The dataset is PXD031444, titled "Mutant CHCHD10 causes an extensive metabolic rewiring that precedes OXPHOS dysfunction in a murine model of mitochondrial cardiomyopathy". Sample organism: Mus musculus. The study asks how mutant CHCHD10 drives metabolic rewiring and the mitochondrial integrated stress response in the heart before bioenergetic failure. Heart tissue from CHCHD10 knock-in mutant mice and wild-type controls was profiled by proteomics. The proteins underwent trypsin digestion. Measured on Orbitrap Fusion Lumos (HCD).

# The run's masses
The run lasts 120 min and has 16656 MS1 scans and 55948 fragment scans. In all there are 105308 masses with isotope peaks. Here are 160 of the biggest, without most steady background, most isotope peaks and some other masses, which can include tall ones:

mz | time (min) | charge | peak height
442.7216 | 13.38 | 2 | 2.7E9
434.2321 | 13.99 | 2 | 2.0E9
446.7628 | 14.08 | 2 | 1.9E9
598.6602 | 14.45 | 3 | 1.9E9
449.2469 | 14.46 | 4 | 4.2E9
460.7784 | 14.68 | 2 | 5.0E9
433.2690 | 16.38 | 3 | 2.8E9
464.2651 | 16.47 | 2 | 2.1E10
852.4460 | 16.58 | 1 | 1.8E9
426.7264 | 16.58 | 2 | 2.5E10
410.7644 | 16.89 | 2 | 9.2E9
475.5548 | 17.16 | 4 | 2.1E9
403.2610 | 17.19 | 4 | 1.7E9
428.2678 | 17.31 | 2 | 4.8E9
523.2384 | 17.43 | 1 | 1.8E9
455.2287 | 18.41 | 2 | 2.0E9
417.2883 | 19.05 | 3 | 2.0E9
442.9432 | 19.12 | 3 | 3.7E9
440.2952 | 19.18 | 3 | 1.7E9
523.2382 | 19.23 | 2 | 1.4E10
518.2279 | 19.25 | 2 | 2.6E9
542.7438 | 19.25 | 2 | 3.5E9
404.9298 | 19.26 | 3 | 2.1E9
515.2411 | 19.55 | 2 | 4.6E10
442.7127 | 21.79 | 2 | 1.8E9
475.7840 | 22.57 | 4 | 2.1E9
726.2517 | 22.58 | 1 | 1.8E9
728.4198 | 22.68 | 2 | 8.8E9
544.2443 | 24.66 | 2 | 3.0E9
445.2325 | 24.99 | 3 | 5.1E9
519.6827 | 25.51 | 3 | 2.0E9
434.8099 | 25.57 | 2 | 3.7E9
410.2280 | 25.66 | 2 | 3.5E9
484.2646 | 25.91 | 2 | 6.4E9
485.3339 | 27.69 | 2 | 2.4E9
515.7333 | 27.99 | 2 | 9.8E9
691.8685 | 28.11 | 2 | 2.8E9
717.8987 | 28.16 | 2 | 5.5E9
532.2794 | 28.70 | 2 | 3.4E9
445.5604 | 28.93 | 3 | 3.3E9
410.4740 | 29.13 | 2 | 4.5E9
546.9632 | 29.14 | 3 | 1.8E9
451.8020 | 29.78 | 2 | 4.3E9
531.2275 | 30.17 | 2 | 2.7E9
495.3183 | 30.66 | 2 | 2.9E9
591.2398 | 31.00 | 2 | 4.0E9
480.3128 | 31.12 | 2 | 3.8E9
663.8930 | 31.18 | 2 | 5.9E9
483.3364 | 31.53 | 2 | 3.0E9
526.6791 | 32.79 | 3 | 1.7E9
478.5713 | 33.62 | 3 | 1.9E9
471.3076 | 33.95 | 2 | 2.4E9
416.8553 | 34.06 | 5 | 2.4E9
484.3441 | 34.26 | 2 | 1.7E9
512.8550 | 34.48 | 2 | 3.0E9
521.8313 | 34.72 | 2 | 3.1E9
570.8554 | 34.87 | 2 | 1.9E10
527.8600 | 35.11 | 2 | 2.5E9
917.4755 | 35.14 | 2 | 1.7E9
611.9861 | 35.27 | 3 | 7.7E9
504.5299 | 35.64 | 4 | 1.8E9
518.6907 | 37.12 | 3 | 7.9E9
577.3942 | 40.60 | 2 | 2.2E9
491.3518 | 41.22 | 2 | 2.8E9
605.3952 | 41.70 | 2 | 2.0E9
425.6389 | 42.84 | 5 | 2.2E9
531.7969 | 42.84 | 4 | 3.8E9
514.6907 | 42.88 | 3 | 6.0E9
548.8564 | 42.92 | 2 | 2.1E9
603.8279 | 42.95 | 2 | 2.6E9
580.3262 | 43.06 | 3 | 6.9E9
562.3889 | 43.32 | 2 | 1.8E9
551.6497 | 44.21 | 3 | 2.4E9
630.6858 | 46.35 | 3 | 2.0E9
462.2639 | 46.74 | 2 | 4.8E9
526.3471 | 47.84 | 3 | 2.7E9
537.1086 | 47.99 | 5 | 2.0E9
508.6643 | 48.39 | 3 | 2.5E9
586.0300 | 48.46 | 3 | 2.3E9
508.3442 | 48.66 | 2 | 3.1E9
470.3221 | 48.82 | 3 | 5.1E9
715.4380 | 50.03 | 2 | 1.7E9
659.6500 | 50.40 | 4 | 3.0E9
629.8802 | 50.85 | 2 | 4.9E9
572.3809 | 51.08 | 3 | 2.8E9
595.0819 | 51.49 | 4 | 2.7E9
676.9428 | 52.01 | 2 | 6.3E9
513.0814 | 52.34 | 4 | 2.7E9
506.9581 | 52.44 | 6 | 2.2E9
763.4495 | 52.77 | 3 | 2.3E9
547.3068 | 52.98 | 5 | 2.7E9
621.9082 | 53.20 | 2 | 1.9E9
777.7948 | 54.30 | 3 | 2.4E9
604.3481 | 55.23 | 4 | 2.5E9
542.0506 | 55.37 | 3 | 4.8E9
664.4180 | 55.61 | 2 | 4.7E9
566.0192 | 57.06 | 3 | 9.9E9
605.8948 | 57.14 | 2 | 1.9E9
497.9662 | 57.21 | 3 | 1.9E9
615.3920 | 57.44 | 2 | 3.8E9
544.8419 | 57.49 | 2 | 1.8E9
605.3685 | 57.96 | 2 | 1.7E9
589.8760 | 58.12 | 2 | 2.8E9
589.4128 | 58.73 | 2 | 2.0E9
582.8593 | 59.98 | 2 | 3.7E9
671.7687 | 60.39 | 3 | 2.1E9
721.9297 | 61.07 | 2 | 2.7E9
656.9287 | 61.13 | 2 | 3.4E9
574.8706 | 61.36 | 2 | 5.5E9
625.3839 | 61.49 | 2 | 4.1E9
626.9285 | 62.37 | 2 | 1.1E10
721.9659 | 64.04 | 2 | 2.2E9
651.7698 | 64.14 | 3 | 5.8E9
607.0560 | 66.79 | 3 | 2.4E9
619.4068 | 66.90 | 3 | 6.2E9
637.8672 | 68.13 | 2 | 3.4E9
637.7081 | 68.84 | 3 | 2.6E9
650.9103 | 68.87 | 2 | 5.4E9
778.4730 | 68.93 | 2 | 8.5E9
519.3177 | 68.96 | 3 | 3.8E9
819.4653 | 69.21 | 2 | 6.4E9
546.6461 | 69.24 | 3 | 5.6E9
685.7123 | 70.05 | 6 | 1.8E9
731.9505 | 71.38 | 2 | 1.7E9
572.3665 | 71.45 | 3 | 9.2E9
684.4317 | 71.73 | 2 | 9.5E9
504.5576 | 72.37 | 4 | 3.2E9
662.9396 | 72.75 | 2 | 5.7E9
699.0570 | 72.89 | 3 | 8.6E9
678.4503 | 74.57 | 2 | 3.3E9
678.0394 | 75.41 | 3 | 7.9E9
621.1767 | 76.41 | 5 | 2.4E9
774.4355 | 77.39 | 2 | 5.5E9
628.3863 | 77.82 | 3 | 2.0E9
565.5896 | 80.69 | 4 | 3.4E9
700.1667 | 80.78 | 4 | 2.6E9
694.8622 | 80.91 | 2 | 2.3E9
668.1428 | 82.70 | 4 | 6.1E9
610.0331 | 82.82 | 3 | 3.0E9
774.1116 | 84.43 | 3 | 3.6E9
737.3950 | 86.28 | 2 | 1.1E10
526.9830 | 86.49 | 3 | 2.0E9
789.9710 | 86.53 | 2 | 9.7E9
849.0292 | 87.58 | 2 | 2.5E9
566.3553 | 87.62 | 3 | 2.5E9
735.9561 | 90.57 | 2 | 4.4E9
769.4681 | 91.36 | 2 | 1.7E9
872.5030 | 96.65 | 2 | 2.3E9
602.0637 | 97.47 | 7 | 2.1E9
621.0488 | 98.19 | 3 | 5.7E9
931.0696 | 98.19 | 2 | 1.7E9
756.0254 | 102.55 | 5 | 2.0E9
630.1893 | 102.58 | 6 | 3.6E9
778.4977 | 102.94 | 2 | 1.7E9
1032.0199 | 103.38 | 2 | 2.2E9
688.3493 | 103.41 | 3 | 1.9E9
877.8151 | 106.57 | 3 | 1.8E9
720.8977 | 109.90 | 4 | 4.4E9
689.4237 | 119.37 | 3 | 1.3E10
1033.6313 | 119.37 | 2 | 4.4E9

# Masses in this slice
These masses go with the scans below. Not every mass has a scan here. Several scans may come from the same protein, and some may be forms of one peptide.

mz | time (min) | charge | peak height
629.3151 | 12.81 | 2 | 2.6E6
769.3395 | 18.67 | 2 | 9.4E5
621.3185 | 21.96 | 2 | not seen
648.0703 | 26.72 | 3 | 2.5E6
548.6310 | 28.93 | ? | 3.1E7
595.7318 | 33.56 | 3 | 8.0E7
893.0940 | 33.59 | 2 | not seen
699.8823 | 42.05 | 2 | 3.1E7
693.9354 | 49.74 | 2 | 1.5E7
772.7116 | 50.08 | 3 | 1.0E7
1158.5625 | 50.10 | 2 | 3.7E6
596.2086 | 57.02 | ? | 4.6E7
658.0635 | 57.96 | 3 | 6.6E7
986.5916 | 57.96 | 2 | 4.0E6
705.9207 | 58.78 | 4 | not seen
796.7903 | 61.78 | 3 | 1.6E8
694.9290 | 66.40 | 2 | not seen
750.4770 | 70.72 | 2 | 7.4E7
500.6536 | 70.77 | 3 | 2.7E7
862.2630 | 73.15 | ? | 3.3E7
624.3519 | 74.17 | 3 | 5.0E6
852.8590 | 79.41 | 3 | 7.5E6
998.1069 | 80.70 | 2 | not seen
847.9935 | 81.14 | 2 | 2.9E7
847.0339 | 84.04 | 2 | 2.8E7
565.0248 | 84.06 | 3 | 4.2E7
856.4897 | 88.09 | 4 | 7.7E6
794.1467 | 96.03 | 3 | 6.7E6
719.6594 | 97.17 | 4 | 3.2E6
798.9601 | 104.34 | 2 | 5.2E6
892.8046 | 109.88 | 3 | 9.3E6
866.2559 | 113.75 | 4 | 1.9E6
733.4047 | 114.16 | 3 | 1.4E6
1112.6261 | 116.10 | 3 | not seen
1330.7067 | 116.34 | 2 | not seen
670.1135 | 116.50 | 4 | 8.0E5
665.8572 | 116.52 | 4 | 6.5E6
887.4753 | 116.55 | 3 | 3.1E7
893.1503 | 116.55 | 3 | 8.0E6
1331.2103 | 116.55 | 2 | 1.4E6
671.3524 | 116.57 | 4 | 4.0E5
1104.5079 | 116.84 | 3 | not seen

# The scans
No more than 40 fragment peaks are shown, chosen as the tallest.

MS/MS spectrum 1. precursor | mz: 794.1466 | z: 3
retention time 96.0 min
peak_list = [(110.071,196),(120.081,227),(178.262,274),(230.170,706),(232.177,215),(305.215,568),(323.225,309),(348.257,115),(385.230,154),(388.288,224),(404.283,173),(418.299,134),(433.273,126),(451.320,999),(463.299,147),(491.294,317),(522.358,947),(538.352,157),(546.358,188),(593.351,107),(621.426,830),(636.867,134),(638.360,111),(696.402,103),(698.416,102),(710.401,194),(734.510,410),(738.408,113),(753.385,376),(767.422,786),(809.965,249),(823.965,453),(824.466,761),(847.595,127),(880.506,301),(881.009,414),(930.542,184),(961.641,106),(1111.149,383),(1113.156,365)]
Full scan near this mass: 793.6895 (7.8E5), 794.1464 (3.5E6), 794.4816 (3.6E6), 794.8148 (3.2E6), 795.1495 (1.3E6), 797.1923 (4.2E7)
Peaks accounted for: 451.32 = y1 | 522.36 = y2 | 621.43 = y3 | 734.51 = y4 | 847.60 = y5 | 961.64 = y6 | 491.29 = b1 | 638.36 = b2 | 753.39 = b3 | 593.35 = b4++ | 636.87 = b5++ | 710.40 = b6++ | 767.42 = b7++ | 823.97 = b8++ | 880.51 = b9++ | 463.30 = a1 | 120.08 = imm(F) | 305.22 = intact tag | 824.47 = b8++ isotope | 881.01 = b9++ isotope
Proposed peptide: [TMTpro]-WFDK[TMTpro]SFNLIVAK[TMTpro]
Est. probability: 99%
Other candidates: none close
From: Carnitine O-palmitoyltransferase 2, mitochondrial (Cpt2, P52825)

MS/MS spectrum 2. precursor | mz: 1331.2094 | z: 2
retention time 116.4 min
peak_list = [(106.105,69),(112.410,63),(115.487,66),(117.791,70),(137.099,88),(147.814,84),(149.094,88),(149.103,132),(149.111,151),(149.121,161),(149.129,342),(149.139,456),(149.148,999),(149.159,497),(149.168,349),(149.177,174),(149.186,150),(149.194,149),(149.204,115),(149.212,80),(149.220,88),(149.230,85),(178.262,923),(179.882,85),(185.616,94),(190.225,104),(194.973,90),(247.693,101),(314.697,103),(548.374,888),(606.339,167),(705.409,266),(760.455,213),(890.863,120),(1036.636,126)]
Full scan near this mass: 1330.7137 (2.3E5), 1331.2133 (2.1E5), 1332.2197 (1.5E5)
Peaks accounted for: 548.37 = y2 | 760.46 = y4 | 606.34 = b3 | 705.41 = b4
Proposed peptide: [TMTpro]-DSVVLNFNPFMAFNPDPK[TMTpro] picked at isotope +1
Est. probability: 60%
Other candidates: none close
From: Carnitine O-palmitoyltransferase 2, mitochondrial (Cpt2, P52825), if the peptide is right

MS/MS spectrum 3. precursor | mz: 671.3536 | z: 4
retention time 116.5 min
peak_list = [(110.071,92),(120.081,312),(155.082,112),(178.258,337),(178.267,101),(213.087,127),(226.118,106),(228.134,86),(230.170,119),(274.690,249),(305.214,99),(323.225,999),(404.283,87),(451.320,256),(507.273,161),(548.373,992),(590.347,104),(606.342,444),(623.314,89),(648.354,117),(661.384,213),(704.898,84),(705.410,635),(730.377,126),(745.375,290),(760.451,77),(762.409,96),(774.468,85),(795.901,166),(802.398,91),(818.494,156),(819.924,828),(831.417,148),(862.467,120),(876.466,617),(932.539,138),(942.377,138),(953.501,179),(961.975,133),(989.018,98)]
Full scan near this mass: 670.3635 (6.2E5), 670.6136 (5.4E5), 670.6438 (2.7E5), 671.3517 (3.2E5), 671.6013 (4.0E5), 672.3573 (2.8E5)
Peaks accounted for: 451.32 = y1 | 548.37 = y2 | 274.69 = y2++ | 623.31 = y8++ | 745.38 = y10++ | 802.40 = y11++ | 507.27 = b2 | 606.34 = b3 | 705.41 = b4 | 818.49 = b5 | 932.54 = b6 | 228.13 = internal-LN | 120.08 = imm(F) | 305.21 = intact tag
Proposed peptide: [TMTpro]-DSVVLNFNPFMAFNPDPK[TMTpro] with a sodium ion in place of a proton (+21.982 Da) (unlocalised)
Est. probability: 90%
Other candidates: none close
From: Carnitine O-palmitoyltransferase 2, mitochondrial (Cpt2, P52825)

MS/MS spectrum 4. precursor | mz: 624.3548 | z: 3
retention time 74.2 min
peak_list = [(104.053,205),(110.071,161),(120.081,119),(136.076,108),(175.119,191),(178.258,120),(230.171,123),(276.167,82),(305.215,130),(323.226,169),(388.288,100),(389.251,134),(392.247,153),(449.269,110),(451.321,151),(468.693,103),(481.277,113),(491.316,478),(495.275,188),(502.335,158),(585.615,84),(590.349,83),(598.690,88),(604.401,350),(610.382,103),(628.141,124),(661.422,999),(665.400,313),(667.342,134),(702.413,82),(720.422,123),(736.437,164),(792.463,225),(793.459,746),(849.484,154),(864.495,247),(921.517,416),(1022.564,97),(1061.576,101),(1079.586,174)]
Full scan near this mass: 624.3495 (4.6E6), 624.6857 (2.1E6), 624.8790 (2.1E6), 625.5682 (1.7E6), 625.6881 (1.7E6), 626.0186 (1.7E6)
Peaks accounted for: 175.12 = y1 | 276.17 = y2 | 389.25 = y3 | 502.34 = y4 | 665.40 = y5 | 736.44 = y6 | 793.46 = y7 | 864.50 = y8 | 921.52 = y9 | 1022.56 = y10 | 1079.59 = y11 | 392.25 = b1 | 491.32 = b2 | 604.40 = b3 | 661.42 = b4 | 792.46 = b5 | 849.48 = b6 | 1061.58 = y11-H2O | 104.05 = imm(M) | 136.08 = imm(Y) | 305.22 = intact tag
Proposed peptide: [TMTpro]-SVIGMGTGAGAYILTR
Est. probability: 99%
Other candidates: none close
From: Protein NDRG1 (Ndrg1, Q62433)

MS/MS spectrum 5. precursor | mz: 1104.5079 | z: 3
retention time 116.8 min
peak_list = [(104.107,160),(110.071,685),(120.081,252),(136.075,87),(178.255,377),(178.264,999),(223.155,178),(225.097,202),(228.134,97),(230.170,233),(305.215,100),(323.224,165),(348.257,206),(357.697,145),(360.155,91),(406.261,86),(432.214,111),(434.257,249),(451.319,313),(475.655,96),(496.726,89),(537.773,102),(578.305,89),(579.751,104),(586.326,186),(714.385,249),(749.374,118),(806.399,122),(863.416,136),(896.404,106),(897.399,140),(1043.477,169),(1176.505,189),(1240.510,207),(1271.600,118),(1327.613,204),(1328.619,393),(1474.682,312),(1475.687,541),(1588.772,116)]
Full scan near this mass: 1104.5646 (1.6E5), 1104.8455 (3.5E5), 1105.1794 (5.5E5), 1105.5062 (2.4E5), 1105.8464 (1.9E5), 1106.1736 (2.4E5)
Peaks accounted for: 896.40 = y8 | 1043.48 = y9 | 1327.61 = y13 | 1474.68 = y14 | 434.26 = b1 | 578.31 = b3 | 749.37 = b6 | 806.40 = b7 | 863.42 = b8 | 1240.51 = b11 | 1176.51 = b11-CH4SO | 406.26 = a1 | 228.13 = internal-GGL | 110.07 = imm(H) | 120.08 = imm(F) | 305.22 = intact tag | 1475.69 = y14 isotope
Proposed peptide: [TMTpro]-EGSGGGGGM[Oxidation]DDIFSHIFGGGLFGFMGNQSR
Est. probability: 90%
Other candidates: none close
From: DnaJ homolog subfamily A member 2 (Dnaja2, Q9QYJ0)

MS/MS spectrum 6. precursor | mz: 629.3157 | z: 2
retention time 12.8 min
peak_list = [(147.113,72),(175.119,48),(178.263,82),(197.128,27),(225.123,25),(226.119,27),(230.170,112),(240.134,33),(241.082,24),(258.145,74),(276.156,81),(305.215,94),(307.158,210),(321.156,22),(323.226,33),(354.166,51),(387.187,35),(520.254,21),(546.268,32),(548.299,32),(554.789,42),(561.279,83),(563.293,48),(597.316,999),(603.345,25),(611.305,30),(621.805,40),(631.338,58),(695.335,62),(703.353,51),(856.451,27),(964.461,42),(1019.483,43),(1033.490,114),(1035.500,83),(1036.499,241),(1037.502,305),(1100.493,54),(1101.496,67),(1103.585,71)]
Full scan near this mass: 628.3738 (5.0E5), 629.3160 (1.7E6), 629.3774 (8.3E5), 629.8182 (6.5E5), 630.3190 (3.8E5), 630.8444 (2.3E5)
Peaks accounted for: 175.12 = y1 | 563.29 = y4 | 548.30 = b3 | 695.34 = b4 | 321.16 = y2-NH3 | 546.27 = y4-NH3 | 703.35 = y6-CH4SO | 631.34 = b4-CH4SO | 856.45 = b6-CH4SO | 597.32 = precursor-CH4SO++ | 305.22 = intact tag
Proposed peptide: [TMTpro]-GEGM[Oxidation]PQYR
Est. probability: 90%
Other candidates: none close
From: DnaJ homolog subfamily A member 2 (Dnaja2, Q9QYJ0)

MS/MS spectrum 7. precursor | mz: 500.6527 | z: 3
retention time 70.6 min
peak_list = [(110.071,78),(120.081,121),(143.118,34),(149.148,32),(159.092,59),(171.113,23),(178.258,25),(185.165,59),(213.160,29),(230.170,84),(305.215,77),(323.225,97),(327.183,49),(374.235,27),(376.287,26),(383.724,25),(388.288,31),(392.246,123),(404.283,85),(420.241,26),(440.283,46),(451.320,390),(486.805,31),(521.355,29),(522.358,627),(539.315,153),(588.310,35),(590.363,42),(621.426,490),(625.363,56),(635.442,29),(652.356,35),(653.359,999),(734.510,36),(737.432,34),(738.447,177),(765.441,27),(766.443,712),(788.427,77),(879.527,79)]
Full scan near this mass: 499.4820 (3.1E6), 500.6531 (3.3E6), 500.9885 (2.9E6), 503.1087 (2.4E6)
Relative to scan 1, this peptide measures about 880.48 Da lighter. The peaks in common include that scan's y1, y2, y3 and y4.
Peaks accounted for: 451.32 = y1 | 522.36 = y2 | 621.43 = y3 | 734.51 = y4 | 392.25 = b1 | 539.32 = b2 | 653.36 = b3 | 766.44 = b4 | 879.53 = b5 | 625.36 = a3 | 738.45 = a4 | 143.12 = internal-VA-CO | 171.11 = internal-VA | 185.17 = internal-IV-CO | 213.16 = internal-IV | 120.08 = imm(F) | 305.22 = intact tag
Proposed peptide: [TMTpro]-SFNLIVAK[TMTpro]
Est. probability: 99%
Other candidates: none close
From: Carnitine O-palmitoyltransferase 2, mitochondrial (Cpt2, P52825)

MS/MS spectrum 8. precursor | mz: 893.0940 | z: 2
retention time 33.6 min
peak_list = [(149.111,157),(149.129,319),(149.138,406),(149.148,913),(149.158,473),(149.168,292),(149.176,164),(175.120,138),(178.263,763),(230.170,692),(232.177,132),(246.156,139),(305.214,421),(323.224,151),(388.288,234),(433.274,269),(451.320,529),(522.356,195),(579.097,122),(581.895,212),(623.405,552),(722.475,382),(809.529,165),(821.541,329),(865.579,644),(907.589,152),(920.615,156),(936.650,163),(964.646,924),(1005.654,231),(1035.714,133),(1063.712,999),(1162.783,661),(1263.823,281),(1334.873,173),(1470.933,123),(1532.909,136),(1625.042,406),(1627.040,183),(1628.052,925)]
Peaks accounted for: 451.32 = y1 | 522.36 = y2 | 623.41 = y3 | 722.48 = y4 | 821.54 = y5 | 920.62 = y6 | 433.27 = b1 | 865.58 = b2 | 964.65 = b3 | 1063.71 = b4 | 1162.78 = b5 | 581.90 = b5++ | 1263.82 = b6 | 1334.87 = b7 | 936.65 = a3 | 1035.71 = a4 | 305.21 = intact tag
Proposed peptide: [TMTpro]-QK[TMTpro]VVVTAK[TMTpro]
Est. probability: 99%
Other candidates: none close
From: Citramalyl-CoA lyase, mitochondrial (Clybl, Q8R4N0)

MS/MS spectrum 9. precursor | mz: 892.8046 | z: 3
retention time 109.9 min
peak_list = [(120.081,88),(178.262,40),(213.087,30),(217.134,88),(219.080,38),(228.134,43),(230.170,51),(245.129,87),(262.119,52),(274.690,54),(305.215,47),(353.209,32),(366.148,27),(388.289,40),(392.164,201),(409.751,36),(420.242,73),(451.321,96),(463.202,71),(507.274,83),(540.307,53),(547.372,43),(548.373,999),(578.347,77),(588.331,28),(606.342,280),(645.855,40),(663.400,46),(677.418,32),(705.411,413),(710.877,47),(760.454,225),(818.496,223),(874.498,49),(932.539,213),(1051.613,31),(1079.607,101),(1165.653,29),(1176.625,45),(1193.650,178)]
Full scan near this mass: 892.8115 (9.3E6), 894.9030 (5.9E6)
Relative to scan 3, the neutral mass is about 5.99 Da lighter. Recurring here: scan 3's b2, b3, b4, b5, b6, y1, y2 and y2++.
Peaks accounted for: 451.32 = y1 | 548.37 = y2 | 274.69 = y2++ | 663.40 = y3 | 760.45 = y4 | 874.50 = y5 | 420.24 = b1 | 507.27 = b2 | 606.34 = b3 | 705.41 = b4 | 818.50 = b5 | 932.54 = b6 | 1079.61 = b7 | 1193.65 = b8 | 588.33 = b3-H2O | 1176.63 = b8-NH3 | 578.35 = a3 | 677.42 = a4 | 1051.61 = a7 | 1165.65 = a8 | 213.09 = internal-PD | 217.13 = internal-PF-CO | 219.08 = internal-M[Oxidation]A | 228.13 = internal-LN | 245.13 = internal-PF | 262.12 = internal-NF | 366.15 = internal-FM[Oxidation]A | 392.16 = internal-PFM[Oxidation] | 463.20 = internal-PFM[Oxidation]A | 120.08 = imm(F) | 305.22 = intact tag
Proposed peptide: [TMTpro]-DSVVLNFNPFM[Oxidation]AFNPDPK[TMTpro]
Est. probability: 99%
Other candidates: none close
From: Carnitine O-palmitoyltransferase 2, mitochondrial (Cpt2, P52825)

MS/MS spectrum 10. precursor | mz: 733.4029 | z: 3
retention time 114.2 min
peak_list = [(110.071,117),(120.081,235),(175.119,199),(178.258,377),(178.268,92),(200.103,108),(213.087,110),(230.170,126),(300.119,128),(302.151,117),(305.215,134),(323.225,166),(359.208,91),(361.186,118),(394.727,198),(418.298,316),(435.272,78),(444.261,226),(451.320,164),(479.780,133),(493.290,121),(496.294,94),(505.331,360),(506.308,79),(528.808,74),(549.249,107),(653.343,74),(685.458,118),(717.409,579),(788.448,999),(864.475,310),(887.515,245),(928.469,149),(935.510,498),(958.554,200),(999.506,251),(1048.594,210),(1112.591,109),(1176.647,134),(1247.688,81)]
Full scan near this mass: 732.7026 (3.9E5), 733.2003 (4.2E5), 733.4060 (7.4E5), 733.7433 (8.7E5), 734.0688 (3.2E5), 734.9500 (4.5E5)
Peaks accounted for: 175.12 = y1 | 435.27 = y3 | 506.31 = y4 | 653.34 = y5 | 928.47 = y7 | 999.51 = y8 | 1112.59 = y9 | 418.30 = b1 | 505.33 = b2 | 717.41 = b4 | 788.45 = b5 | 887.52 = b6 | 958.55 = b7 | 864.48 = y7-CH4SO | 935.51 = y8-CH4SO | 1048.59 = y9-CH4SO | 1176.65 = y10-CH4SO | 1247.69 = y11-CH4SO | 200.10 = internal-AQ | 213.09 = internal-PD | 300.12 = internal-SPD | 120.08 = imm(F) | 305.22 = intact tag
Proposed peptide: [TMTpro]-LSPDAVAQLAFQM[Oxidation]AFLR
Est. probability: 99%
Other candidates: none close
From: Carnitine O-palmitoyltransferase 2, mitochondrial (Cpt2, P52825)

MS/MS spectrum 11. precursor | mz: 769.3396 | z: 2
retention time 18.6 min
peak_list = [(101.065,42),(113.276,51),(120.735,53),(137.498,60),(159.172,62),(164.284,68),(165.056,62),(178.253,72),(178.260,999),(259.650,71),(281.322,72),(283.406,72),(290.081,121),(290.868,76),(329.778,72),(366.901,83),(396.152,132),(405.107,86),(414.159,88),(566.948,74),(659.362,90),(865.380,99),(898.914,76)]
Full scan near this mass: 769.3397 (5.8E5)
Peaks accounted for: no assignments
Proposed peptide: no confident match

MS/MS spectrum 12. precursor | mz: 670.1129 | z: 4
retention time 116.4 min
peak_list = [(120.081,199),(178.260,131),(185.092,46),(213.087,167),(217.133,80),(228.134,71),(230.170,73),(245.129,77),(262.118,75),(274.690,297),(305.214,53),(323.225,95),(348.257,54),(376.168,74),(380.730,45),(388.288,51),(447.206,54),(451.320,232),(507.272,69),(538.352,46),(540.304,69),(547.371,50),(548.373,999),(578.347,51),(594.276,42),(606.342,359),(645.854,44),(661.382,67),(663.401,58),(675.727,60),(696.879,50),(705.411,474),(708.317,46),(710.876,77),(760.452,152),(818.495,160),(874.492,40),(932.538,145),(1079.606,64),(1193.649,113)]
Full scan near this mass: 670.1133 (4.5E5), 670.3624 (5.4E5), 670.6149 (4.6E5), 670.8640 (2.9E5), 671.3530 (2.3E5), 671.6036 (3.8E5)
Peaks accounted for: 451.32 = y1 | 548.37 = y2 | 274.69 = y2++ | 663.40 = y3 | 760.45 = y4 | 380.73 = y4++ | 874.49 = y5 | 507.27 = b2 | 606.34 = b3 | 705.41 = b4 | 818.50 = b5 | 932.54 = b6 | 1079.61 = b7 | 1193.65 = b8 | 578.35 = a3 | 185.09 = internal-PD-CO | 213.09 = internal-PD | 217.13 = internal-PF-CO | 228.13 = internal-LN | 245.13 = internal-PF | 262.12 = internal-NF | 120.08 = imm(F) | 305.21 = intact tag
Proposed peptide: [TMTpro]-DSVVLNFNPFM[Oxidation]AFNPDPK[TMTpro] picked at isotope +1
Est. probability: 85%
Other candidates: none close
From: Carnitine O-palmitoyltransferase 2, mitochondrial (Cpt2, P52825)

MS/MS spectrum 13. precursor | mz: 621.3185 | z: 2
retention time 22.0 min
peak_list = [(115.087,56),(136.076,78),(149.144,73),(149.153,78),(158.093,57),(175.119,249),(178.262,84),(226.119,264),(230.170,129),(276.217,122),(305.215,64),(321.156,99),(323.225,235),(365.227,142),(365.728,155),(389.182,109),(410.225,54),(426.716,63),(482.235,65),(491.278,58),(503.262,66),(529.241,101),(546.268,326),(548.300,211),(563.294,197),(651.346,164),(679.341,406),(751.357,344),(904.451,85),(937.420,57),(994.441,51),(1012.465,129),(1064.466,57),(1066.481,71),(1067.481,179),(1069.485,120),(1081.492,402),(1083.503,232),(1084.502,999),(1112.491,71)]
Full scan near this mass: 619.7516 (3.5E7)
Relative to scan 6, the neutral mass is about 15.99 Da lighter. The peaks in common include scan 6's b3, y1 and y4. Moved by the same mass: that scan's b4 to 679.34.
Peaks accounted for: 175.12 = y1 | 563.29 = y4 | 751.36 = y6 | 491.28 = b2 | 548.30 = b3 | 679.34 = b4 | 904.45 = b6 | 158.09 = y1-NH3 | 321.16 = y2-NH3 | 546.27 = y4-NH3 | 651.35 = a4 | 389.18 = internal-PQY | 136.08 = imm(Y) | 305.22 = intact tag
Proposed peptide: [TMTpro]-GEGMPQYR
Est. probability: 99%
Other candidates: none close
From: DnaJ homolog subfamily A member 2 (Dnaja2, Q9QYJ0)

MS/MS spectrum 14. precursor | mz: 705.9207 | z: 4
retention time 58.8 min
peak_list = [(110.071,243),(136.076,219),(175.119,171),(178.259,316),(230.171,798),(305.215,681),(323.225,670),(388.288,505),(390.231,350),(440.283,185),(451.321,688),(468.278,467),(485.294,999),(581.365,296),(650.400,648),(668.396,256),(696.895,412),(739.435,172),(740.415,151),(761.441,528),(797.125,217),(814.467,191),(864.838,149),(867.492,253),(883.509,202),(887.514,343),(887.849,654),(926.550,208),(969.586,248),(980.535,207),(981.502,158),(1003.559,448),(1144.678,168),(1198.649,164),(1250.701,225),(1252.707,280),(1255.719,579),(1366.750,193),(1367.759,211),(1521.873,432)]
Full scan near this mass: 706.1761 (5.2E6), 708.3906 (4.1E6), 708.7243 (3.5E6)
Peaks accounted for: 451.32 = y1 | 969.59 = y5 | 485.29 = y5++ | 1198.65 = y7 | 1521.87 = y10 | 761.44 = y10++ | 468.28 = b1 | 581.37 = b2 | 668.40 = b3 | 739.44 = b4 | 867.49 = b5 | 650.40 = b6++ | 926.55 = b11++ | 440.28 = a1 | 136.08 = imm(Y) | 305.22 = intact tag
Proposed peptide: [TMTpro]-YLSAQK[TMTpro]PLLNDSQFRK[TMTpro]
Est. probability: 99%
Other candidates: none close
From: Carnitine O-palmitoyltransferase 2, mitochondrial (Cpt2, P52825)

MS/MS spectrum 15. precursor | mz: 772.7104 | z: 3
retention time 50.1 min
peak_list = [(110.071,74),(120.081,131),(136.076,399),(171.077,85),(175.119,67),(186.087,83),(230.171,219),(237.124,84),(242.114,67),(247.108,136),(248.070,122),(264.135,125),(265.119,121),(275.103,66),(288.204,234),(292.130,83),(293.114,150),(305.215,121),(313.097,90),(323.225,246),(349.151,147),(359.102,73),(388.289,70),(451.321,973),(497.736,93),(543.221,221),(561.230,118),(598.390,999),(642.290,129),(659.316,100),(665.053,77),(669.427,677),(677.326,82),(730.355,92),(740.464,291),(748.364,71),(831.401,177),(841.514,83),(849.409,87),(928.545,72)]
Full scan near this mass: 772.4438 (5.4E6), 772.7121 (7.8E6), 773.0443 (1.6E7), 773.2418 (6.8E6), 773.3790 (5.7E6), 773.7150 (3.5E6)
Peaks accounted for: 451.32 = y1 | 598.39 = y2 | 669.43 = y3 | 740.46 = y4 | 841.51 = y5 | 928.55 = y6 | 292.13 = b2 | 349.15 = b3 | 677.33 = b6 | 748.36 = b7 | 849.41 = b8 | 275.10 = b2-NH3 | 561.23 = b5-NH3 | 659.32 = b6-H2O | 730.36 = b7-H2O | 831.40 = b8-H2O | 264.14 = a2 | 186.09 = internal-GQ | 237.12 = internal-TY-CO | 247.11 = internal-TY-H2O | 248.07 = internal-SC[Carbamidomethyl] | 265.12 = internal-TY | 293.11 = internal-YE | 120.08 = imm(F) | 136.08 = imm(Y) | 305.22 = intact tag
Proposed peptide: QYGQTVATYESC[Carbamidomethyl]STAAFK[TMTpro]
Est. probability: 99%
Other candidates: none close
From: Carnitine O-palmitoyltransferase 2, mitochondrial (Cpt2, P52825)

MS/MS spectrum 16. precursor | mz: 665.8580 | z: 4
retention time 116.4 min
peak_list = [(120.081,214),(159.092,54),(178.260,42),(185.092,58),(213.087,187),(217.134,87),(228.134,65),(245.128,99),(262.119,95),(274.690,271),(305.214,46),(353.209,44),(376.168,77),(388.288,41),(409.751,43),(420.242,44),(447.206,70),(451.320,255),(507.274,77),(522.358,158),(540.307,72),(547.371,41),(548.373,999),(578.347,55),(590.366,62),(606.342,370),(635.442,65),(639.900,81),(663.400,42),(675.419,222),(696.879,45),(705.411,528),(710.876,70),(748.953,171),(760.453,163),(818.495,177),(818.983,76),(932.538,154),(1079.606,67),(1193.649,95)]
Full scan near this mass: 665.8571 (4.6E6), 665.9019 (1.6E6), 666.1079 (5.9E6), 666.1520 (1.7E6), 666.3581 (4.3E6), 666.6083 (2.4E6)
Relative to scan 9, this peptide measures about 15.99 Da lighter. Shared peaks include that scan's b6, b7, b8, y1, y2, y2++, y3 and y4.
Peaks accounted for: 451.32 = y1 | 548.37 = y2 | 274.69 = y2++ | 663.40 = y3 | 760.45 = y4 | 420.24 = b1 | 507.27 = b2 | 606.34 = b3 | 705.41 = b4 | 818.50 = b5 | 932.54 = b6 | 1079.61 = b7 | 1193.65 = b8 | 578.35 = a3 | 185.09 = internal-PD-CO | 213.09 = internal-PD | 217.13 = internal-PF-CO | 228.13 = internal-LN | 245.13 = internal-PF | 262.12 = internal-NF | 376.17 = internal-PFM | 447.21 = internal-PFMA | 120.08 = imm(F) | 305.21 = intact tag
Proposed peptide: [TMTpro]-DSVVLNFNPFMAFNPDPK[TMTpro]
Est. probability: 99%
Other candidates: none close
From: Carnitine O-palmitoyltransferase 2, mitochondrial (Cpt2, P52825)

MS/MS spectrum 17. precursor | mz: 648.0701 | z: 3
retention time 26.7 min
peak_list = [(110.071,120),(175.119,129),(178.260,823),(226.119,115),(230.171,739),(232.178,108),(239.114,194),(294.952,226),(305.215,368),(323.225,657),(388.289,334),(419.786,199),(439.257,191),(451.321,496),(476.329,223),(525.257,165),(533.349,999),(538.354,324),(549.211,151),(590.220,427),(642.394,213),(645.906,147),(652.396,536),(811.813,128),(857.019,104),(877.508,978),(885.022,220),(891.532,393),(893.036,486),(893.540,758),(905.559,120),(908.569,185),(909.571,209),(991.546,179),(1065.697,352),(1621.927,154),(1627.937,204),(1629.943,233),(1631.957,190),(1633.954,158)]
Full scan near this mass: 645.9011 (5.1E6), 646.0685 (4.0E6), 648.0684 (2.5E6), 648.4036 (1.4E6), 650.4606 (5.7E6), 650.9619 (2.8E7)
Peaks accounted for: 451.32 = y1 | 538.35 = y2 | 652.40 = y3 | 877.51 = y5 | 439.26 = y5++ | 991.55 = y6 | 419.79 = b2++ | 476.33 = b3++ | 1065.70 = b4 | 533.35 = b4++ | 645.91 = b6++ | 642.39 = precursor-NH3+++ | 305.22 = intact tag
Proposed peptide: [TMTpro]-TK[TMTpro]LNPQNSK[TMTpro]
Est. probability: 99%
Other candidates: none close
From: Mitochondrial intermediate peptidase (Mipep, A6H611)

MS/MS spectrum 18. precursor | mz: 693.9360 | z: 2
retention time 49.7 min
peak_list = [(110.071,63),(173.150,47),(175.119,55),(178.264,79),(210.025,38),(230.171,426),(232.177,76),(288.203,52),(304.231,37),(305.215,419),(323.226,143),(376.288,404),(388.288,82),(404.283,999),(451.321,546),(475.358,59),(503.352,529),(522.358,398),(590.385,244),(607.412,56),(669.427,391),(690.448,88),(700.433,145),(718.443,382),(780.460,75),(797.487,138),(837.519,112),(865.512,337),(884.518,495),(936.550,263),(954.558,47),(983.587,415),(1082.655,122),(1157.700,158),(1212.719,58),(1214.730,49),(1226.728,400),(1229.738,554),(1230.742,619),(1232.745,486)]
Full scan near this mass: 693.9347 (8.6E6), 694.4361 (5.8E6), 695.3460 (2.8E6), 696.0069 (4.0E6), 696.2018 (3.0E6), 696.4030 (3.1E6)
Peaks accounted for: 451.32 = y1 | 522.36 = y2 | 669.43 = y3 | 797.49 = y4 | 884.52 = y5 | 983.59 = y6 | 404.28 = b1 | 503.35 = b2 | 590.39 = b3 | 718.44 = b4 | 865.51 = b5 | 936.55 = b6 | 780.46 = y4-NH3 | 700.43 = b4-H2O | 376.29 = a1 | 475.36 = a2 | 690.45 = a4 | 837.52 = a5 | 305.22 = intact tag
Proposed peptide: [TMTpro]-VVSQFAK[TMTpro]
Est. probability: 99%
Other candidates: none close
From: Mitochondrial intermediate peptidase (Mipep, A6H611)

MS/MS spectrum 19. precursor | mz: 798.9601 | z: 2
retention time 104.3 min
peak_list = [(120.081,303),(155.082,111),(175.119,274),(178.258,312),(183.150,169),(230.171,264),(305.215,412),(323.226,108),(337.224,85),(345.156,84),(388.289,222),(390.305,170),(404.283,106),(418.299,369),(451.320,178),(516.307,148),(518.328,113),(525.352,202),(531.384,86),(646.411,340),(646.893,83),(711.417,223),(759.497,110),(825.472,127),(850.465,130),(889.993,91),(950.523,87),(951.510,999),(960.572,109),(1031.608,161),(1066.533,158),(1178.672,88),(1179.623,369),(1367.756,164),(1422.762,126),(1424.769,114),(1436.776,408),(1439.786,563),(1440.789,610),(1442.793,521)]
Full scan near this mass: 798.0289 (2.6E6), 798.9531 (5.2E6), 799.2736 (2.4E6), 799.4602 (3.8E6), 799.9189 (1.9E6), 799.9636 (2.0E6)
Peaks accounted for: 175.12 = y1 | 951.51 = y8 | 1066.53 = y9 | 1179.62 = y10 | 418.30 = b1 | 531.38 = b2 | 646.41 = b3 | 759.50 = b4 | 960.57 = b6 | 1031.61 = b7 | 1178.67 = b8 | 390.31 = a1 | 120.08 = imm(F) | 305.22 = intact tag
Proposed peptide: [TMTpro]-ILDLSNAFLMR
Est. probability: 99%
Other candidates: none close
From: Mitochondrial intermediate peptidase (Mipep, A6H611)

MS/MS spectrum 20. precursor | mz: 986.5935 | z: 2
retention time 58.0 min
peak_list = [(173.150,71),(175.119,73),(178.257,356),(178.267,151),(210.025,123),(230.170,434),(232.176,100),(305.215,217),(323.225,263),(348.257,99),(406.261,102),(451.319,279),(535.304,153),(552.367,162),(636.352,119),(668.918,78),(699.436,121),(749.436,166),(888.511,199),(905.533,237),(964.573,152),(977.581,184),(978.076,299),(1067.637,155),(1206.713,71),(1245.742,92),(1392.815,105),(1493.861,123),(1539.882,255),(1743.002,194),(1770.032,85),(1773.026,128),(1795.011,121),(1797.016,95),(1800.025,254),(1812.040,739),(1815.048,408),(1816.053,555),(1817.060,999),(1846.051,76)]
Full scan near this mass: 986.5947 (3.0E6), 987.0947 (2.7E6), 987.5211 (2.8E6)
Peaks accounted for: 451.32 = y1 | 552.37 = y2 | 699.44 = y3 | 1067.64 = y7 | 668.92 = y9++ | 406.26 = b1 | 535.30 = b2 | 636.35 = b3 | 749.44 = b4 | 905.53 = b5 | 1206.71 = y8-NH3 | 888.51 = b5-NH3 | 977.58 = precursor-H2O++ | 978.08 = precursor-NH3++ | 305.22 = intact tag
Proposed peptide: [TMTpro]-TETIRPASIFTK[TMTpro]
Est. probability: 99%
Other candidates: none close
From: Carnitine O-palmitoyltransferase 2, mitochondrial (Cpt2, P52825)

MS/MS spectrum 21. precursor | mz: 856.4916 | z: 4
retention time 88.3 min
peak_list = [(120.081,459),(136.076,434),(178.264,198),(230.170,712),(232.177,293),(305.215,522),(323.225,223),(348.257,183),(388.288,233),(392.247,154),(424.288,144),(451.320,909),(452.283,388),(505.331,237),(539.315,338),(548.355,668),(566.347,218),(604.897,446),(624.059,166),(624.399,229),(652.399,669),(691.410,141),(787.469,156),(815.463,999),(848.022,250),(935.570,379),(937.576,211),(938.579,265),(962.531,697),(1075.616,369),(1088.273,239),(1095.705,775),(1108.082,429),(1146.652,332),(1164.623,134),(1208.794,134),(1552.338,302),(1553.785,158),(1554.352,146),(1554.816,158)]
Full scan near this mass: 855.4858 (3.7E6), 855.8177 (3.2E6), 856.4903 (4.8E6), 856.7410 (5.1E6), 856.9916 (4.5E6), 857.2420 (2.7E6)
Peaks accounted for: 451.32 = y1 | 566.35 = y2 | 1095.71 = y4 | 548.36 = y4++ | 1208.79 = y5 | 604.90 = y5++ | 624.06 = y8+++ | 452.28 = b1 | 539.32 = b2 | 652.40 = b3 | 815.46 = b4 | 962.53 = b5 | 1075.62 = b6 | 1146.65 = b7 | 1553.79 = b10 | 1108.08 = b13++ | 1164.62 = b14++ | 424.29 = a1 | 624.40 = a3 | 787.47 = a4 | 120.08 = imm(F) | 136.08 = imm(Y) | 305.22 = intact tag
Proposed peptide: [TMTpro]-FSLYFLAYEDK[TMTpro]NDIPK[TMTpro]DK[TMTpro]
Est. probability: 99%
Other candidates: none close
From: Lactoylglutathione lyase (Glo1, Q9CPU0)

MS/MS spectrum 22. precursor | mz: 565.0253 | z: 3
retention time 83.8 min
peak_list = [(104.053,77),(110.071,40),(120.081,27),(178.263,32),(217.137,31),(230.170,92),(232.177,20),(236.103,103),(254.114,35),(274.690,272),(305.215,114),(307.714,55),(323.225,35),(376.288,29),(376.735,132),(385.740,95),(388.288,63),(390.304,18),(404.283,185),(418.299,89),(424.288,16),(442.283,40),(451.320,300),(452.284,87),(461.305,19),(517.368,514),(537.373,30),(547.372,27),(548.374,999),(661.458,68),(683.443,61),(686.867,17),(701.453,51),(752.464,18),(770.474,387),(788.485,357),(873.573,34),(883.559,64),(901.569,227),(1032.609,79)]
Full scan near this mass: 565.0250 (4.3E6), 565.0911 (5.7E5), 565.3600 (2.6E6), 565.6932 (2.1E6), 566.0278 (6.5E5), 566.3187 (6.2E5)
Peaks accounted for: 451.32 = y1 | 548.37 = y2 | 274.69 = y2++ | 661.46 = y3 | 404.28 = b1 | 517.37 = b2 | 701.45 = b4 | 788.49 = b5 | 901.57 = b6 | 1032.61 = b7 | 683.44 = b4-H2O | 770.47 = b5-H2O | 883.56 = b6-H2O | 376.29 = a1 | 873.57 = a6 | 104.05 = imm(M) | 305.22 = intact tag
Proposed peptide: [TMTpro]-VLPSSLMLPK[TMTpro]
Est. probability: 99%
Other candidates: none close
From: Citramalyl-CoA lyase, mitochondrial (Clybl, Q8R4N0)

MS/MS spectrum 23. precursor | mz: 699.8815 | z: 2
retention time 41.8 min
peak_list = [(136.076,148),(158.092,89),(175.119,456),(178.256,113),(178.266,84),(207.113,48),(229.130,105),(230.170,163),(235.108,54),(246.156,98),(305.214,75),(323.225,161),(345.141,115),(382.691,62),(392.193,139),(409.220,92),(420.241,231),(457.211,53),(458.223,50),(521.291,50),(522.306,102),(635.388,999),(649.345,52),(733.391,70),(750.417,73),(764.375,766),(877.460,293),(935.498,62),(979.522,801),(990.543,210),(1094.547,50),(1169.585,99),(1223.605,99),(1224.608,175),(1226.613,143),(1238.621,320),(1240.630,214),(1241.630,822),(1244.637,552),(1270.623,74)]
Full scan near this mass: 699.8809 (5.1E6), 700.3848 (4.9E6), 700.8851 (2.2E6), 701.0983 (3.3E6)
Peaks accounted for: 175.12 = y1 | 246.16 = y2 | 409.22 = y3 | 522.31 = y4 | 635.39 = y5 | 750.42 = y6 | 979.52 = y8 | 420.24 = b1 | 521.29 = b2 | 649.35 = b3 | 764.38 = b4 | 877.46 = b5 | 990.54 = b6 | 158.09 = y1-NH3 | 229.13 = y2-NH3 | 392.19 = y3-NH3 | 733.39 = y6-NH3 | 207.11 = internal-YA-CO | 235.11 = internal-YA | 345.14 = internal-TQD | 458.22 = internal-TQDI | 136.08 = imm(Y) | 305.21 = intact tag
Proposed peptide: [TMTpro]-DTQDILYAR
Est. probability: 99%
Other candidates: none close
From: Citramalyl-CoA lyase, mitochondrial (Clybl, Q8R4N0)

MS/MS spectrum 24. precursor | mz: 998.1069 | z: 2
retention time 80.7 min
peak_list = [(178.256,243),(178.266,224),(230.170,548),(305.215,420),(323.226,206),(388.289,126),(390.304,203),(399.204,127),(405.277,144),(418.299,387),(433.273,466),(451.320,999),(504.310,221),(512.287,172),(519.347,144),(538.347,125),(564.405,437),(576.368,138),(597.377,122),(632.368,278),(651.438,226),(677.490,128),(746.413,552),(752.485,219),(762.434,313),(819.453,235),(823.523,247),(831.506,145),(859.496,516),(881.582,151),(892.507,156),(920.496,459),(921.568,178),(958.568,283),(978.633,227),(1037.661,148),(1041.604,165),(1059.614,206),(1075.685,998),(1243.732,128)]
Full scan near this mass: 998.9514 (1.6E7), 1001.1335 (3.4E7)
Peaks accounted for: 451.32 = y1 | 564.41 = y2 | 651.44 = y3 | 752.49 = y4 | 823.52 = y5 | 1037.66 = y7 | 433.27 = b1 | 504.31 = b2 | 632.37 = b3 | 746.41 = b4 | 859.50 = b5 | 958.57 = b6 | 1059.61 = b7 | 1243.73 = b9 | 1041.60 = b7-H2O | 405.28 = a1 | 831.51 = a5 | 305.22 = intact tag
Proposed peptide: [TMTpro]-QAQNIVTLATSIK[TMTpro]
Est. probability: 99%
Other candidates: none close
From: Citramalyl-CoA lyase, mitochondrial (Clybl, Q8R4N0)
Apparently also in the isolation window: [TMTpro]-LTGADGTPPGFLLK[TMTpro] [z=2] - 519.35 = b2 | 576.37 = b3 | 677.49 = y3 | 762.43 = b5 | 819.45 = b6 | 881.58 = y5 | 920.50 = b7 | 978.63 = y6 | 1075.69 = y7

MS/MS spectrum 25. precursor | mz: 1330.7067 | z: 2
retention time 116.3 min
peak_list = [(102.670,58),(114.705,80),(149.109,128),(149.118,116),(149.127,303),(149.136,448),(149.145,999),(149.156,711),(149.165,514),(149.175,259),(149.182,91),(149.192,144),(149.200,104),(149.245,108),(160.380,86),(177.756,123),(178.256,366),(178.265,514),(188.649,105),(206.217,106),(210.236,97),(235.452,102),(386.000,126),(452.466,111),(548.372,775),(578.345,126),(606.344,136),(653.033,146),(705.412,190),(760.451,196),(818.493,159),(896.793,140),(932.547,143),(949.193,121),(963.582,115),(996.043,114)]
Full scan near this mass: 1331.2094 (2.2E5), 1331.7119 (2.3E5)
Same neutral mass as scan 16, at another charge and at about the same time. The peaks in common include that scan's b3, b4, b5, b6, y2 and y4.
Peaks accounted for: 548.37 = y2 | 760.45 = y4 | 606.34 = b3 | 705.41 = b4 | 818.49 = b5 | 932.55 = b6 | 578.35 = a3
Proposed peptide: [TMTpro]-DSVVLNFNPFMAFNPDPK[TMTpro]
Est. probability: 90%
Other candidates: none close
From: Carnitine O-palmitoyltransferase 2, mitochondrial (Cpt2, P52825)

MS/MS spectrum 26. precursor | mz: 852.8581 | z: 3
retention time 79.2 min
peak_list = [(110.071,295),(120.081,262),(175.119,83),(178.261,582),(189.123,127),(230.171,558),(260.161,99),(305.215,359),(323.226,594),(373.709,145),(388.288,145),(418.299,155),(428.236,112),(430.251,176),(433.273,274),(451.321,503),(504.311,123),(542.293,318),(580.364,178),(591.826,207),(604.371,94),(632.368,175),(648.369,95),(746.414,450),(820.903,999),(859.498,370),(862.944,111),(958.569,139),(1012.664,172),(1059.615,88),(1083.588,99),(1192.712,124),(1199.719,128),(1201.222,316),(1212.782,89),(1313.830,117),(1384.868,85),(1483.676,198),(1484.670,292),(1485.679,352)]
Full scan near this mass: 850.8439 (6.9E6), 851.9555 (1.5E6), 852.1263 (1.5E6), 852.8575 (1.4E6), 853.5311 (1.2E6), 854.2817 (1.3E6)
Against scan 24, this peptide measures about 561.35 Da heavier. Shared peaks include that scan's b1, b2, b3, b4, b5, b6, b7 and y1. Shifted by that mass: scan 24's y3 to 1212.78 (y5 here), y4 to 1313.83 (y6 here), y5 to 1384.87 (y7 here).
Peaks accounted for: 451.32 = y1 | 580.36 = y2 | 1012.66 = y3 | 1212.78 = y5 | 1313.83 = y6 | 1384.87 = y7 | 433.27 = b1 | 504.31 = b2 | 632.37 = b3 | 746.41 = b4 | 859.50 = b5 | 958.57 = b6 | 1059.62 = b7 | 604.37 = a3 | 305.22 = intact tag
Proposed peptide: [TMTpro]-QAQNIVTLATSIK[TMTpro]EK[TMTpro]
Est. probability: 99%
Other candidates: none close
From: Citramalyl-CoA lyase, mitochondrial (Clybl, Q8R4N0)

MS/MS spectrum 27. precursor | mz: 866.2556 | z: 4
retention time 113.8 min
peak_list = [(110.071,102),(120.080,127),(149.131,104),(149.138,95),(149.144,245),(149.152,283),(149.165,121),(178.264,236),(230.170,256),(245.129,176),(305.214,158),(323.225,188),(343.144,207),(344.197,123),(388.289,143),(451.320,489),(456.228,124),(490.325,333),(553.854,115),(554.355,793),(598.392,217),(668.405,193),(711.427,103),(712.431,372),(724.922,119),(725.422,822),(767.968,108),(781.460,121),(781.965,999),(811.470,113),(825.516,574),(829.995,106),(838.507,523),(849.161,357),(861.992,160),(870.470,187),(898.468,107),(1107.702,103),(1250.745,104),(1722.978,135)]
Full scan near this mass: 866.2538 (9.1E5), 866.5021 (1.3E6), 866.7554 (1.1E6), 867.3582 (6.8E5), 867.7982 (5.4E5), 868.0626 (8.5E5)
Peaks accounted for: 451.32 = y1 | 598.39 = y2 | 712.43 = y3 | 825.52 = y4 | 490.33 = b3++ | 1107.70 = b4 | 554.36 = b4++ | 668.41 = b6++ | 725.42 = b7++ | 781.97 = b8++ | 838.51 = b9++ | 1250.75 = y9-CH4SO | 1722.98 = y13-CH4SO | 830.00 = b9-NH3++ | 861.99 = precursor-NH3++++ | 245.13 = internal-PF | 343.14 = internal-PMN | 344.20 = internal-PFV | 456.23 = internal-PMNL | 120.08 = imm(F) | 305.21 = intact tag
Proposed peptide: [TMTpro]-K[TMTpro]LEQPMNLIPFVETAM[Oxidation]GLLNFK[TMTpro]
Est. probability: 90%
Other candidates: none close
From: Citramalyl-CoA lyase, mitochondrial (Clybl, Q8R4N0)

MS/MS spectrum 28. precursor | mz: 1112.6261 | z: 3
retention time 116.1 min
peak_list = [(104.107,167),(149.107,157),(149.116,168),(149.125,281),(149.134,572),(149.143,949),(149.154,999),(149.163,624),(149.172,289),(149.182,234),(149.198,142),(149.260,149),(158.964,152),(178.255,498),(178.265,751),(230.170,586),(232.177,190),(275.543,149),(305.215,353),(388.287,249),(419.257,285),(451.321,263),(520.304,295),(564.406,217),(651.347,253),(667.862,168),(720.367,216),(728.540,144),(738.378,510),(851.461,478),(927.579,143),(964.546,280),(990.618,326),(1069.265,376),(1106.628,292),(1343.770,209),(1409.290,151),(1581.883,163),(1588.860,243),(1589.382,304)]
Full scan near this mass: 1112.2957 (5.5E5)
Peaks accounted for: 564.41 = y2 | 990.62 = y6 | 419.26 = b1 | 520.30 = b2 | 651.35 = b3 | 738.38 = b4 | 851.46 = b5 | 964.55 = b6 | 1106.63 = b8 | 720.37 = b4-H2O | 305.22 = intact tag
Proposed peptide: [TMTpro]-NTMSLLAANNLLAGLRGEAMPSELK[TMTpro]L
Est. probability: 90%
Other candidates: none close
From: Glyoxylate reductase/hydroxypyruvate reductase (Grhpr, Q91Z53)

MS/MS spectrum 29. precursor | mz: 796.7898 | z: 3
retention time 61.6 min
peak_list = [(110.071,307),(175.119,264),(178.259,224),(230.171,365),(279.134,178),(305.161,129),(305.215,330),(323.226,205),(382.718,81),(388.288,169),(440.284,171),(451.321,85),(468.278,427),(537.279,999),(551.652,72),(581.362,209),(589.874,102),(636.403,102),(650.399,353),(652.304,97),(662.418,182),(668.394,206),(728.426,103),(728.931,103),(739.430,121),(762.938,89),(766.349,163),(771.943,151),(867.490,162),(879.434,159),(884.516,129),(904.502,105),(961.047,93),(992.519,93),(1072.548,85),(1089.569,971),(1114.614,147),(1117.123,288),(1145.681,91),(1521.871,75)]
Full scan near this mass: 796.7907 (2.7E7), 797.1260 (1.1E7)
Compared with scan 14, this peptide measures about 432.31 Da lighter. Recurring here: scan 14's b1, b2, b3, b4, b5 and b6++. Shifted by that mass: that scan's y5 to 537.28 (y4 here), y7 to 766.35 (y6 here), y10 to 1089.57 (y9 here).
Peaks accounted for: 175.12 = y1 | 537.28 = y4 | 652.30 = y5 | 766.35 = y6 | 879.43 = y7 | 992.52 = y8 | 1089.57 = y9 | 1521.87 = y10 | 904.50 = y13++ | 961.05 = y14++ | 468.28 = b1 | 581.36 = b2 | 668.39 = b3 | 739.43 = b4 | 867.49 = b5 | 650.40 = b6++ | 305.16 = y2-NH3 | 1072.55 = y9-NH3 | 440.28 = a1 | 305.22 = intact tag
Proposed peptide: [TMTpro]-YLSAQK[TMTpro]PLLNDSQFR
Est. probability: 99%
Other candidates: none close
From: Carnitine O-palmitoyltransferase 2, mitochondrial (Cpt2, P52825)

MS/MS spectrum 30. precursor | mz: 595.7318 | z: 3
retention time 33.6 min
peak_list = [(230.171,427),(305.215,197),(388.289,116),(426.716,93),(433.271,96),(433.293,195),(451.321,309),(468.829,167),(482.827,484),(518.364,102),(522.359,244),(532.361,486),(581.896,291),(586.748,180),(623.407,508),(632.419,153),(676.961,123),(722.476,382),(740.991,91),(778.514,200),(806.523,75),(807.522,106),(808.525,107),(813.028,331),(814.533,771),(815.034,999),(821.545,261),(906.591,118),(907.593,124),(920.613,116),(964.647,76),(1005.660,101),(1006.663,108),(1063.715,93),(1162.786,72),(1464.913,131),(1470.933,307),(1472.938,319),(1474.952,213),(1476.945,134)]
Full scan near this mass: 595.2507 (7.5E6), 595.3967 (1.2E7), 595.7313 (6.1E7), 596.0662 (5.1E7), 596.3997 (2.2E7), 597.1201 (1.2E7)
The same neutral mass as scan 8, in a different charge state and at about the same time. Shared peaks include that scan's b5, b5++, y1, y2, y3, y4, y5 and y6.
Peaks accounted for: 451.32 = y1 | 522.36 = y2 | 623.41 = y3 | 722.48 = y4 | 821.55 = y5 | 920.61 = y6 | 676.96 = y7++ | 433.27 = b1 | 433.29 = b2++ | 964.65 = b3 | 482.83 = b3++ | 1063.72 = b4 | 532.36 = b4++ | 1162.79 = b5 | 581.90 = b5++ | 632.42 = b6++ | 305.22 = intact tag
Proposed peptide: [TMTpro]-QK[TMTpro]VVVTAK[TMTpro]
Est. probability: 99%
Other candidates: none close
From: Citramalyl-CoA lyase, mitochondrial (Clybl, Q8R4N0)

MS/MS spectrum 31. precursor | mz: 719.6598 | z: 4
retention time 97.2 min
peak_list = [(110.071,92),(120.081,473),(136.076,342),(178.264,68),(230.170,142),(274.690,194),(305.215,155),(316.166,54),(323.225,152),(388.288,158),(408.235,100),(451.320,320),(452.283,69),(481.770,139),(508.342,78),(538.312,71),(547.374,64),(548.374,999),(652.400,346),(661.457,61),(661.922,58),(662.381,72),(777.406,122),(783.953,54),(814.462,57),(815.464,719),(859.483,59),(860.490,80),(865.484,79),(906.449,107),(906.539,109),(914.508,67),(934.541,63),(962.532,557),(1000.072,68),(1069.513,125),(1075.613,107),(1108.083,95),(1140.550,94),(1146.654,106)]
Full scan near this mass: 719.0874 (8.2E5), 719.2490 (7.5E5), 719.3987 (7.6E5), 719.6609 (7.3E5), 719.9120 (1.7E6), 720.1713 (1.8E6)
Relative to scan 21, this peptide measures about 547.33 Da lighter. The peaks in common include scan 21's b1, b3, b4, b5, b6, b7, b13++ and y1. Shifted by that mass, divided by the ion's charge: scan 21's y4 to 548.37 (y2 here), y4++ to 274.69 (y2++ here), y5 to 661.46 (y3 here).
Peaks accounted for: 451.32 = y1 | 548.37 = y2 | 274.69 = y2++ | 661.46 = y3 | 661.92 = y6++ | 783.95 = y8++ | 865.48 = y9++ | 452.28 = b1 | 652.40 = b3 | 815.46 = b4 | 962.53 = b5 | 1075.61 = b6 | 1146.65 = b7 | 1108.08 = b13++ | 934.54 = a5 | 662.38 = internal-DK[TMTpro]N | 777.41 = internal-DK[TMTpro]ND | 120.08 = imm(F) | 136.08 = imm(Y) | 305.22 = intact tag
Proposed peptide: [TMTpro]-FSLYFLAYEDK[TMTpro]NDIPK[TMTpro]
Est. probability: 99%
Other candidates: none close
From: Lactoylglutathione lyase (Glo1, Q9CPU0)

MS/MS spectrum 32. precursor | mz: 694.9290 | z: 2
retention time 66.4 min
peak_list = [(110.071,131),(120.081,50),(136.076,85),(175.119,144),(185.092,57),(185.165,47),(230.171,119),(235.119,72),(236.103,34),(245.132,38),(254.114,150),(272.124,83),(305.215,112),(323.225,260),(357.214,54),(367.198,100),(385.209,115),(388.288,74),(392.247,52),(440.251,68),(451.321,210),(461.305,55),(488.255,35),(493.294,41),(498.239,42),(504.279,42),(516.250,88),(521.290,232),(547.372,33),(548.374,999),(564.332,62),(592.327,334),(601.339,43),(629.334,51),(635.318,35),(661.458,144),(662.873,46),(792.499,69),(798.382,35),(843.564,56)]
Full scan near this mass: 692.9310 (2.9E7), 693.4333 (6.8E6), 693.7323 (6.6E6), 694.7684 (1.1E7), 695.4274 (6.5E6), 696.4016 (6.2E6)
Compared with scan 22, this peptide measures about 304.21 Da lighter. The peaks in common include scan 22's y1, y2 and y3.
Peaks accounted for: 451.32 = y1 | 548.37 = y2 | 661.46 = y3 | 792.50 = y4 | 185.17 = a2 | 254.11 = internal-PSS-H2O | 272.12 = internal-PSS | 385.21 = internal-LPSS | 516.25 = internal-PSSLM | 629.33 = internal-PSSLML | 305.22 = intact tag
Proposed peptide: VLPSSLMLPK[TMTpro]
Est. probability: 75%
Other candidates: none close
From: Citramalyl-CoA lyase, mitochondrial (Clybl, Q8R4N0), if the peptide is right

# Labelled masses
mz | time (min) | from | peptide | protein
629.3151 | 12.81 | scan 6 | [TMTpro]-GEGM[Oxidation]PQYR | Dnaja2
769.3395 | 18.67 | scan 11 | unknown | -
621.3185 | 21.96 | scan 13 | [TMTpro]-GEGMPQYR | Dnaja2
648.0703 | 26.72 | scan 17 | [TMTpro]-TK[TMTpro]LNPQNSK[TMTpro] | Mipep
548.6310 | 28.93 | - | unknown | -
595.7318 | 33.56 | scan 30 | [TMTpro]-QK[TMTpro]VVVTAK[TMTpro] | Clybl
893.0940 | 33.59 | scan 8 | [TMTpro]-QK[TMTpro]VVVTAK[TMTpro] | Clybl
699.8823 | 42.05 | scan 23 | [TMTpro]-DTQDILYAR | Clybl
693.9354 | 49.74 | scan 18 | [TMTpro]-VVSQFAK[TMTpro] | Mipep
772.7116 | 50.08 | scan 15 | QYGQTVATYESC[Carbamidomethyl]STAAFK[TMTpro] | Cpt2
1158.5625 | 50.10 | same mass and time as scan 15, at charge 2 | QYGQTVATYESC[Carbamidomethyl]STAAFK[TMTpro] | Cpt2
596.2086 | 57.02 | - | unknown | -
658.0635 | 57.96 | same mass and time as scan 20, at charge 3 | [TMTpro]-TETIRPASIFTK[TMTpro] | Cpt2
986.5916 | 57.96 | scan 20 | [TMTpro]-TETIRPASIFTK[TMTpro] | Cpt2
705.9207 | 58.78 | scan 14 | [TMTpro]-YLSAQK[TMTpro]PLLNDSQFRK[TMTpro] | Cpt2
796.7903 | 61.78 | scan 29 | [TMTpro]-YLSAQK[TMTpro]PLLNDSQFR | Cpt2
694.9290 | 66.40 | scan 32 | VLPSSLMLPK[TMTpro] (uncertain) | Clybl, if the peptide is right
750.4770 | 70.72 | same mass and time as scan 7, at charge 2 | [TMTpro]-SFNLIVAK[TMTpro] | Cpt2
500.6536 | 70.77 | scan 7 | [TMTpro]-SFNLIVAK[TMTpro] | Cpt2
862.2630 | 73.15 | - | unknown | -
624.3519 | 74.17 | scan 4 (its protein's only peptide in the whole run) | [TMTpro]-SVIGMGTGAGAYILTR | Ndrg1 (rests on one peptide)
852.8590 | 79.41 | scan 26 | [TMTpro]-QAQNIVTLATSIK[TMTpro]EK[TMTpro] | Clybl
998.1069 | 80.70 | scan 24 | [TMTpro]-QAQNIVTLATSIK[TMTpro] | Clybl
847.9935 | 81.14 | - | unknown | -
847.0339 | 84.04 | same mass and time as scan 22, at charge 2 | [TMTpro]-VLPSSLMLPK[TMTpro] | Clybl
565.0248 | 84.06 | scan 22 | [TMTpro]-VLPSSLMLPK[TMTpro] | Clybl
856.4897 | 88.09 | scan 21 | [TMTpro]-FSLYFLAYEDK[TMTpro]NDIPK[TMTpro]DK[TMTpro] | Glo1
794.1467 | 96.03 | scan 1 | [TMTpro]-WFDK[TMTpro]SFNLIVAK[TMTpro] | Cpt2
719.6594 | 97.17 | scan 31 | [TMTpro]-FSLYFLAYEDK[TMTpro]NDIPK[TMTpro] | Glo1
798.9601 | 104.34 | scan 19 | [TMTpro]-ILDLSNAFLMR | Mipep
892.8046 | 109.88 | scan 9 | [TMTpro]-DSVVLNFNPFM[Oxidation]AFNPDPK[TMTpro] | Cpt2
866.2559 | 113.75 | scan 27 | [TMTpro]-K[TMTpro]LEQPMNLIPFVETAM[Oxidation]GLLNFK[TMTpro] | Clybl
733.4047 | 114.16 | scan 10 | [TMTpro]-LSPDAVAQLAFQM[Oxidation]AFLR | Cpt2
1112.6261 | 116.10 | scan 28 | [TMTpro]-NTMSLLAANNLLAGLRGEAMPSELK[TMTpro]L | Grhpr
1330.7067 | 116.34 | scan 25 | [TMTpro]-DSVVLNFNPFMAFNPDPK[TMTpro] | Cpt2
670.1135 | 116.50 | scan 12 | [TMTpro]-DSVVLNFNPFM[Oxidation]AFNPDPK[TMTpro] picked at isotope +1 | Cpt2
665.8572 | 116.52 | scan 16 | [TMTpro]-DSVVLNFNPFMAFNPDPK[TMTpro] | Cpt2
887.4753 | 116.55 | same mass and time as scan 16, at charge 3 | [TMTpro]-DSVVLNFNPFMAFNPDPK[TMTpro] | Cpt2
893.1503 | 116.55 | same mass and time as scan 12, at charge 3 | [TMTpro]-DSVVLNFNPFM[Oxidation]AFNPDPK[TMTpro] picked at isotope +1 | Cpt2
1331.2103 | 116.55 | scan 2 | [TMTpro]-DSVVLNFNPFMAFNPDPK[TMTpro] picked at isotope +1 (uncertain) | Cpt2, if the peptide is right
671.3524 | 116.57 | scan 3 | [TMTpro]-DSVVLNFNPFMAFNPDPK[TMTpro], carrying a sodium ion in place of a proton (+21.982 Da) at an undetermined site | Cpt2
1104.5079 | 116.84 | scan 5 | [TMTpro]-EGSGGGGGM[Oxidation]DDIFSHIFGGGLFGFMGNQSR | Dnaja2

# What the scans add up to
- Scans 1, 3, 7, 9, 10, 12, 14, 15, 16, 20, 25 and 29: 8 peptides of Carnitine O-palmitoyltransferase 2, mitochondrial (Cpt2, P52825). These scans cover residues 64-79, 125-142, 351-362, 461-495 and 499-510 of its 658 residues. Scan 2 may belong here too.
- Scans 5, 6 and 13: 2 peptides of DnaJ homolog subfamily A member 2 (Dnaja2, Q9QYJ0). These scans cover residues 76-105 and 314-321 of its 412 residues.
- Scans 8, 22, 23, 24, 26, 27 and 30: 6 peptides of Citramalyl-CoA lyase, mitochondrial (Clybl, Q8R4N0). These scans cover residues 126-135, 157-178, 216-232 and 324-338 of its 338 residues. Scan 32 may belong here too.
- Scans 17, 18 and 19: 3 peptides of Mitochondrial intermediate peptidase (Mipep, A6H611). These scans cover residues 210-220, 342-350 and 537-543 of its 711 residues.
- Scans 21 and 31: 2 peptides of Lactoylglutathione lyase (Glo1, Q9CPU0). These scans cover residues 68-85 of its 184 residues.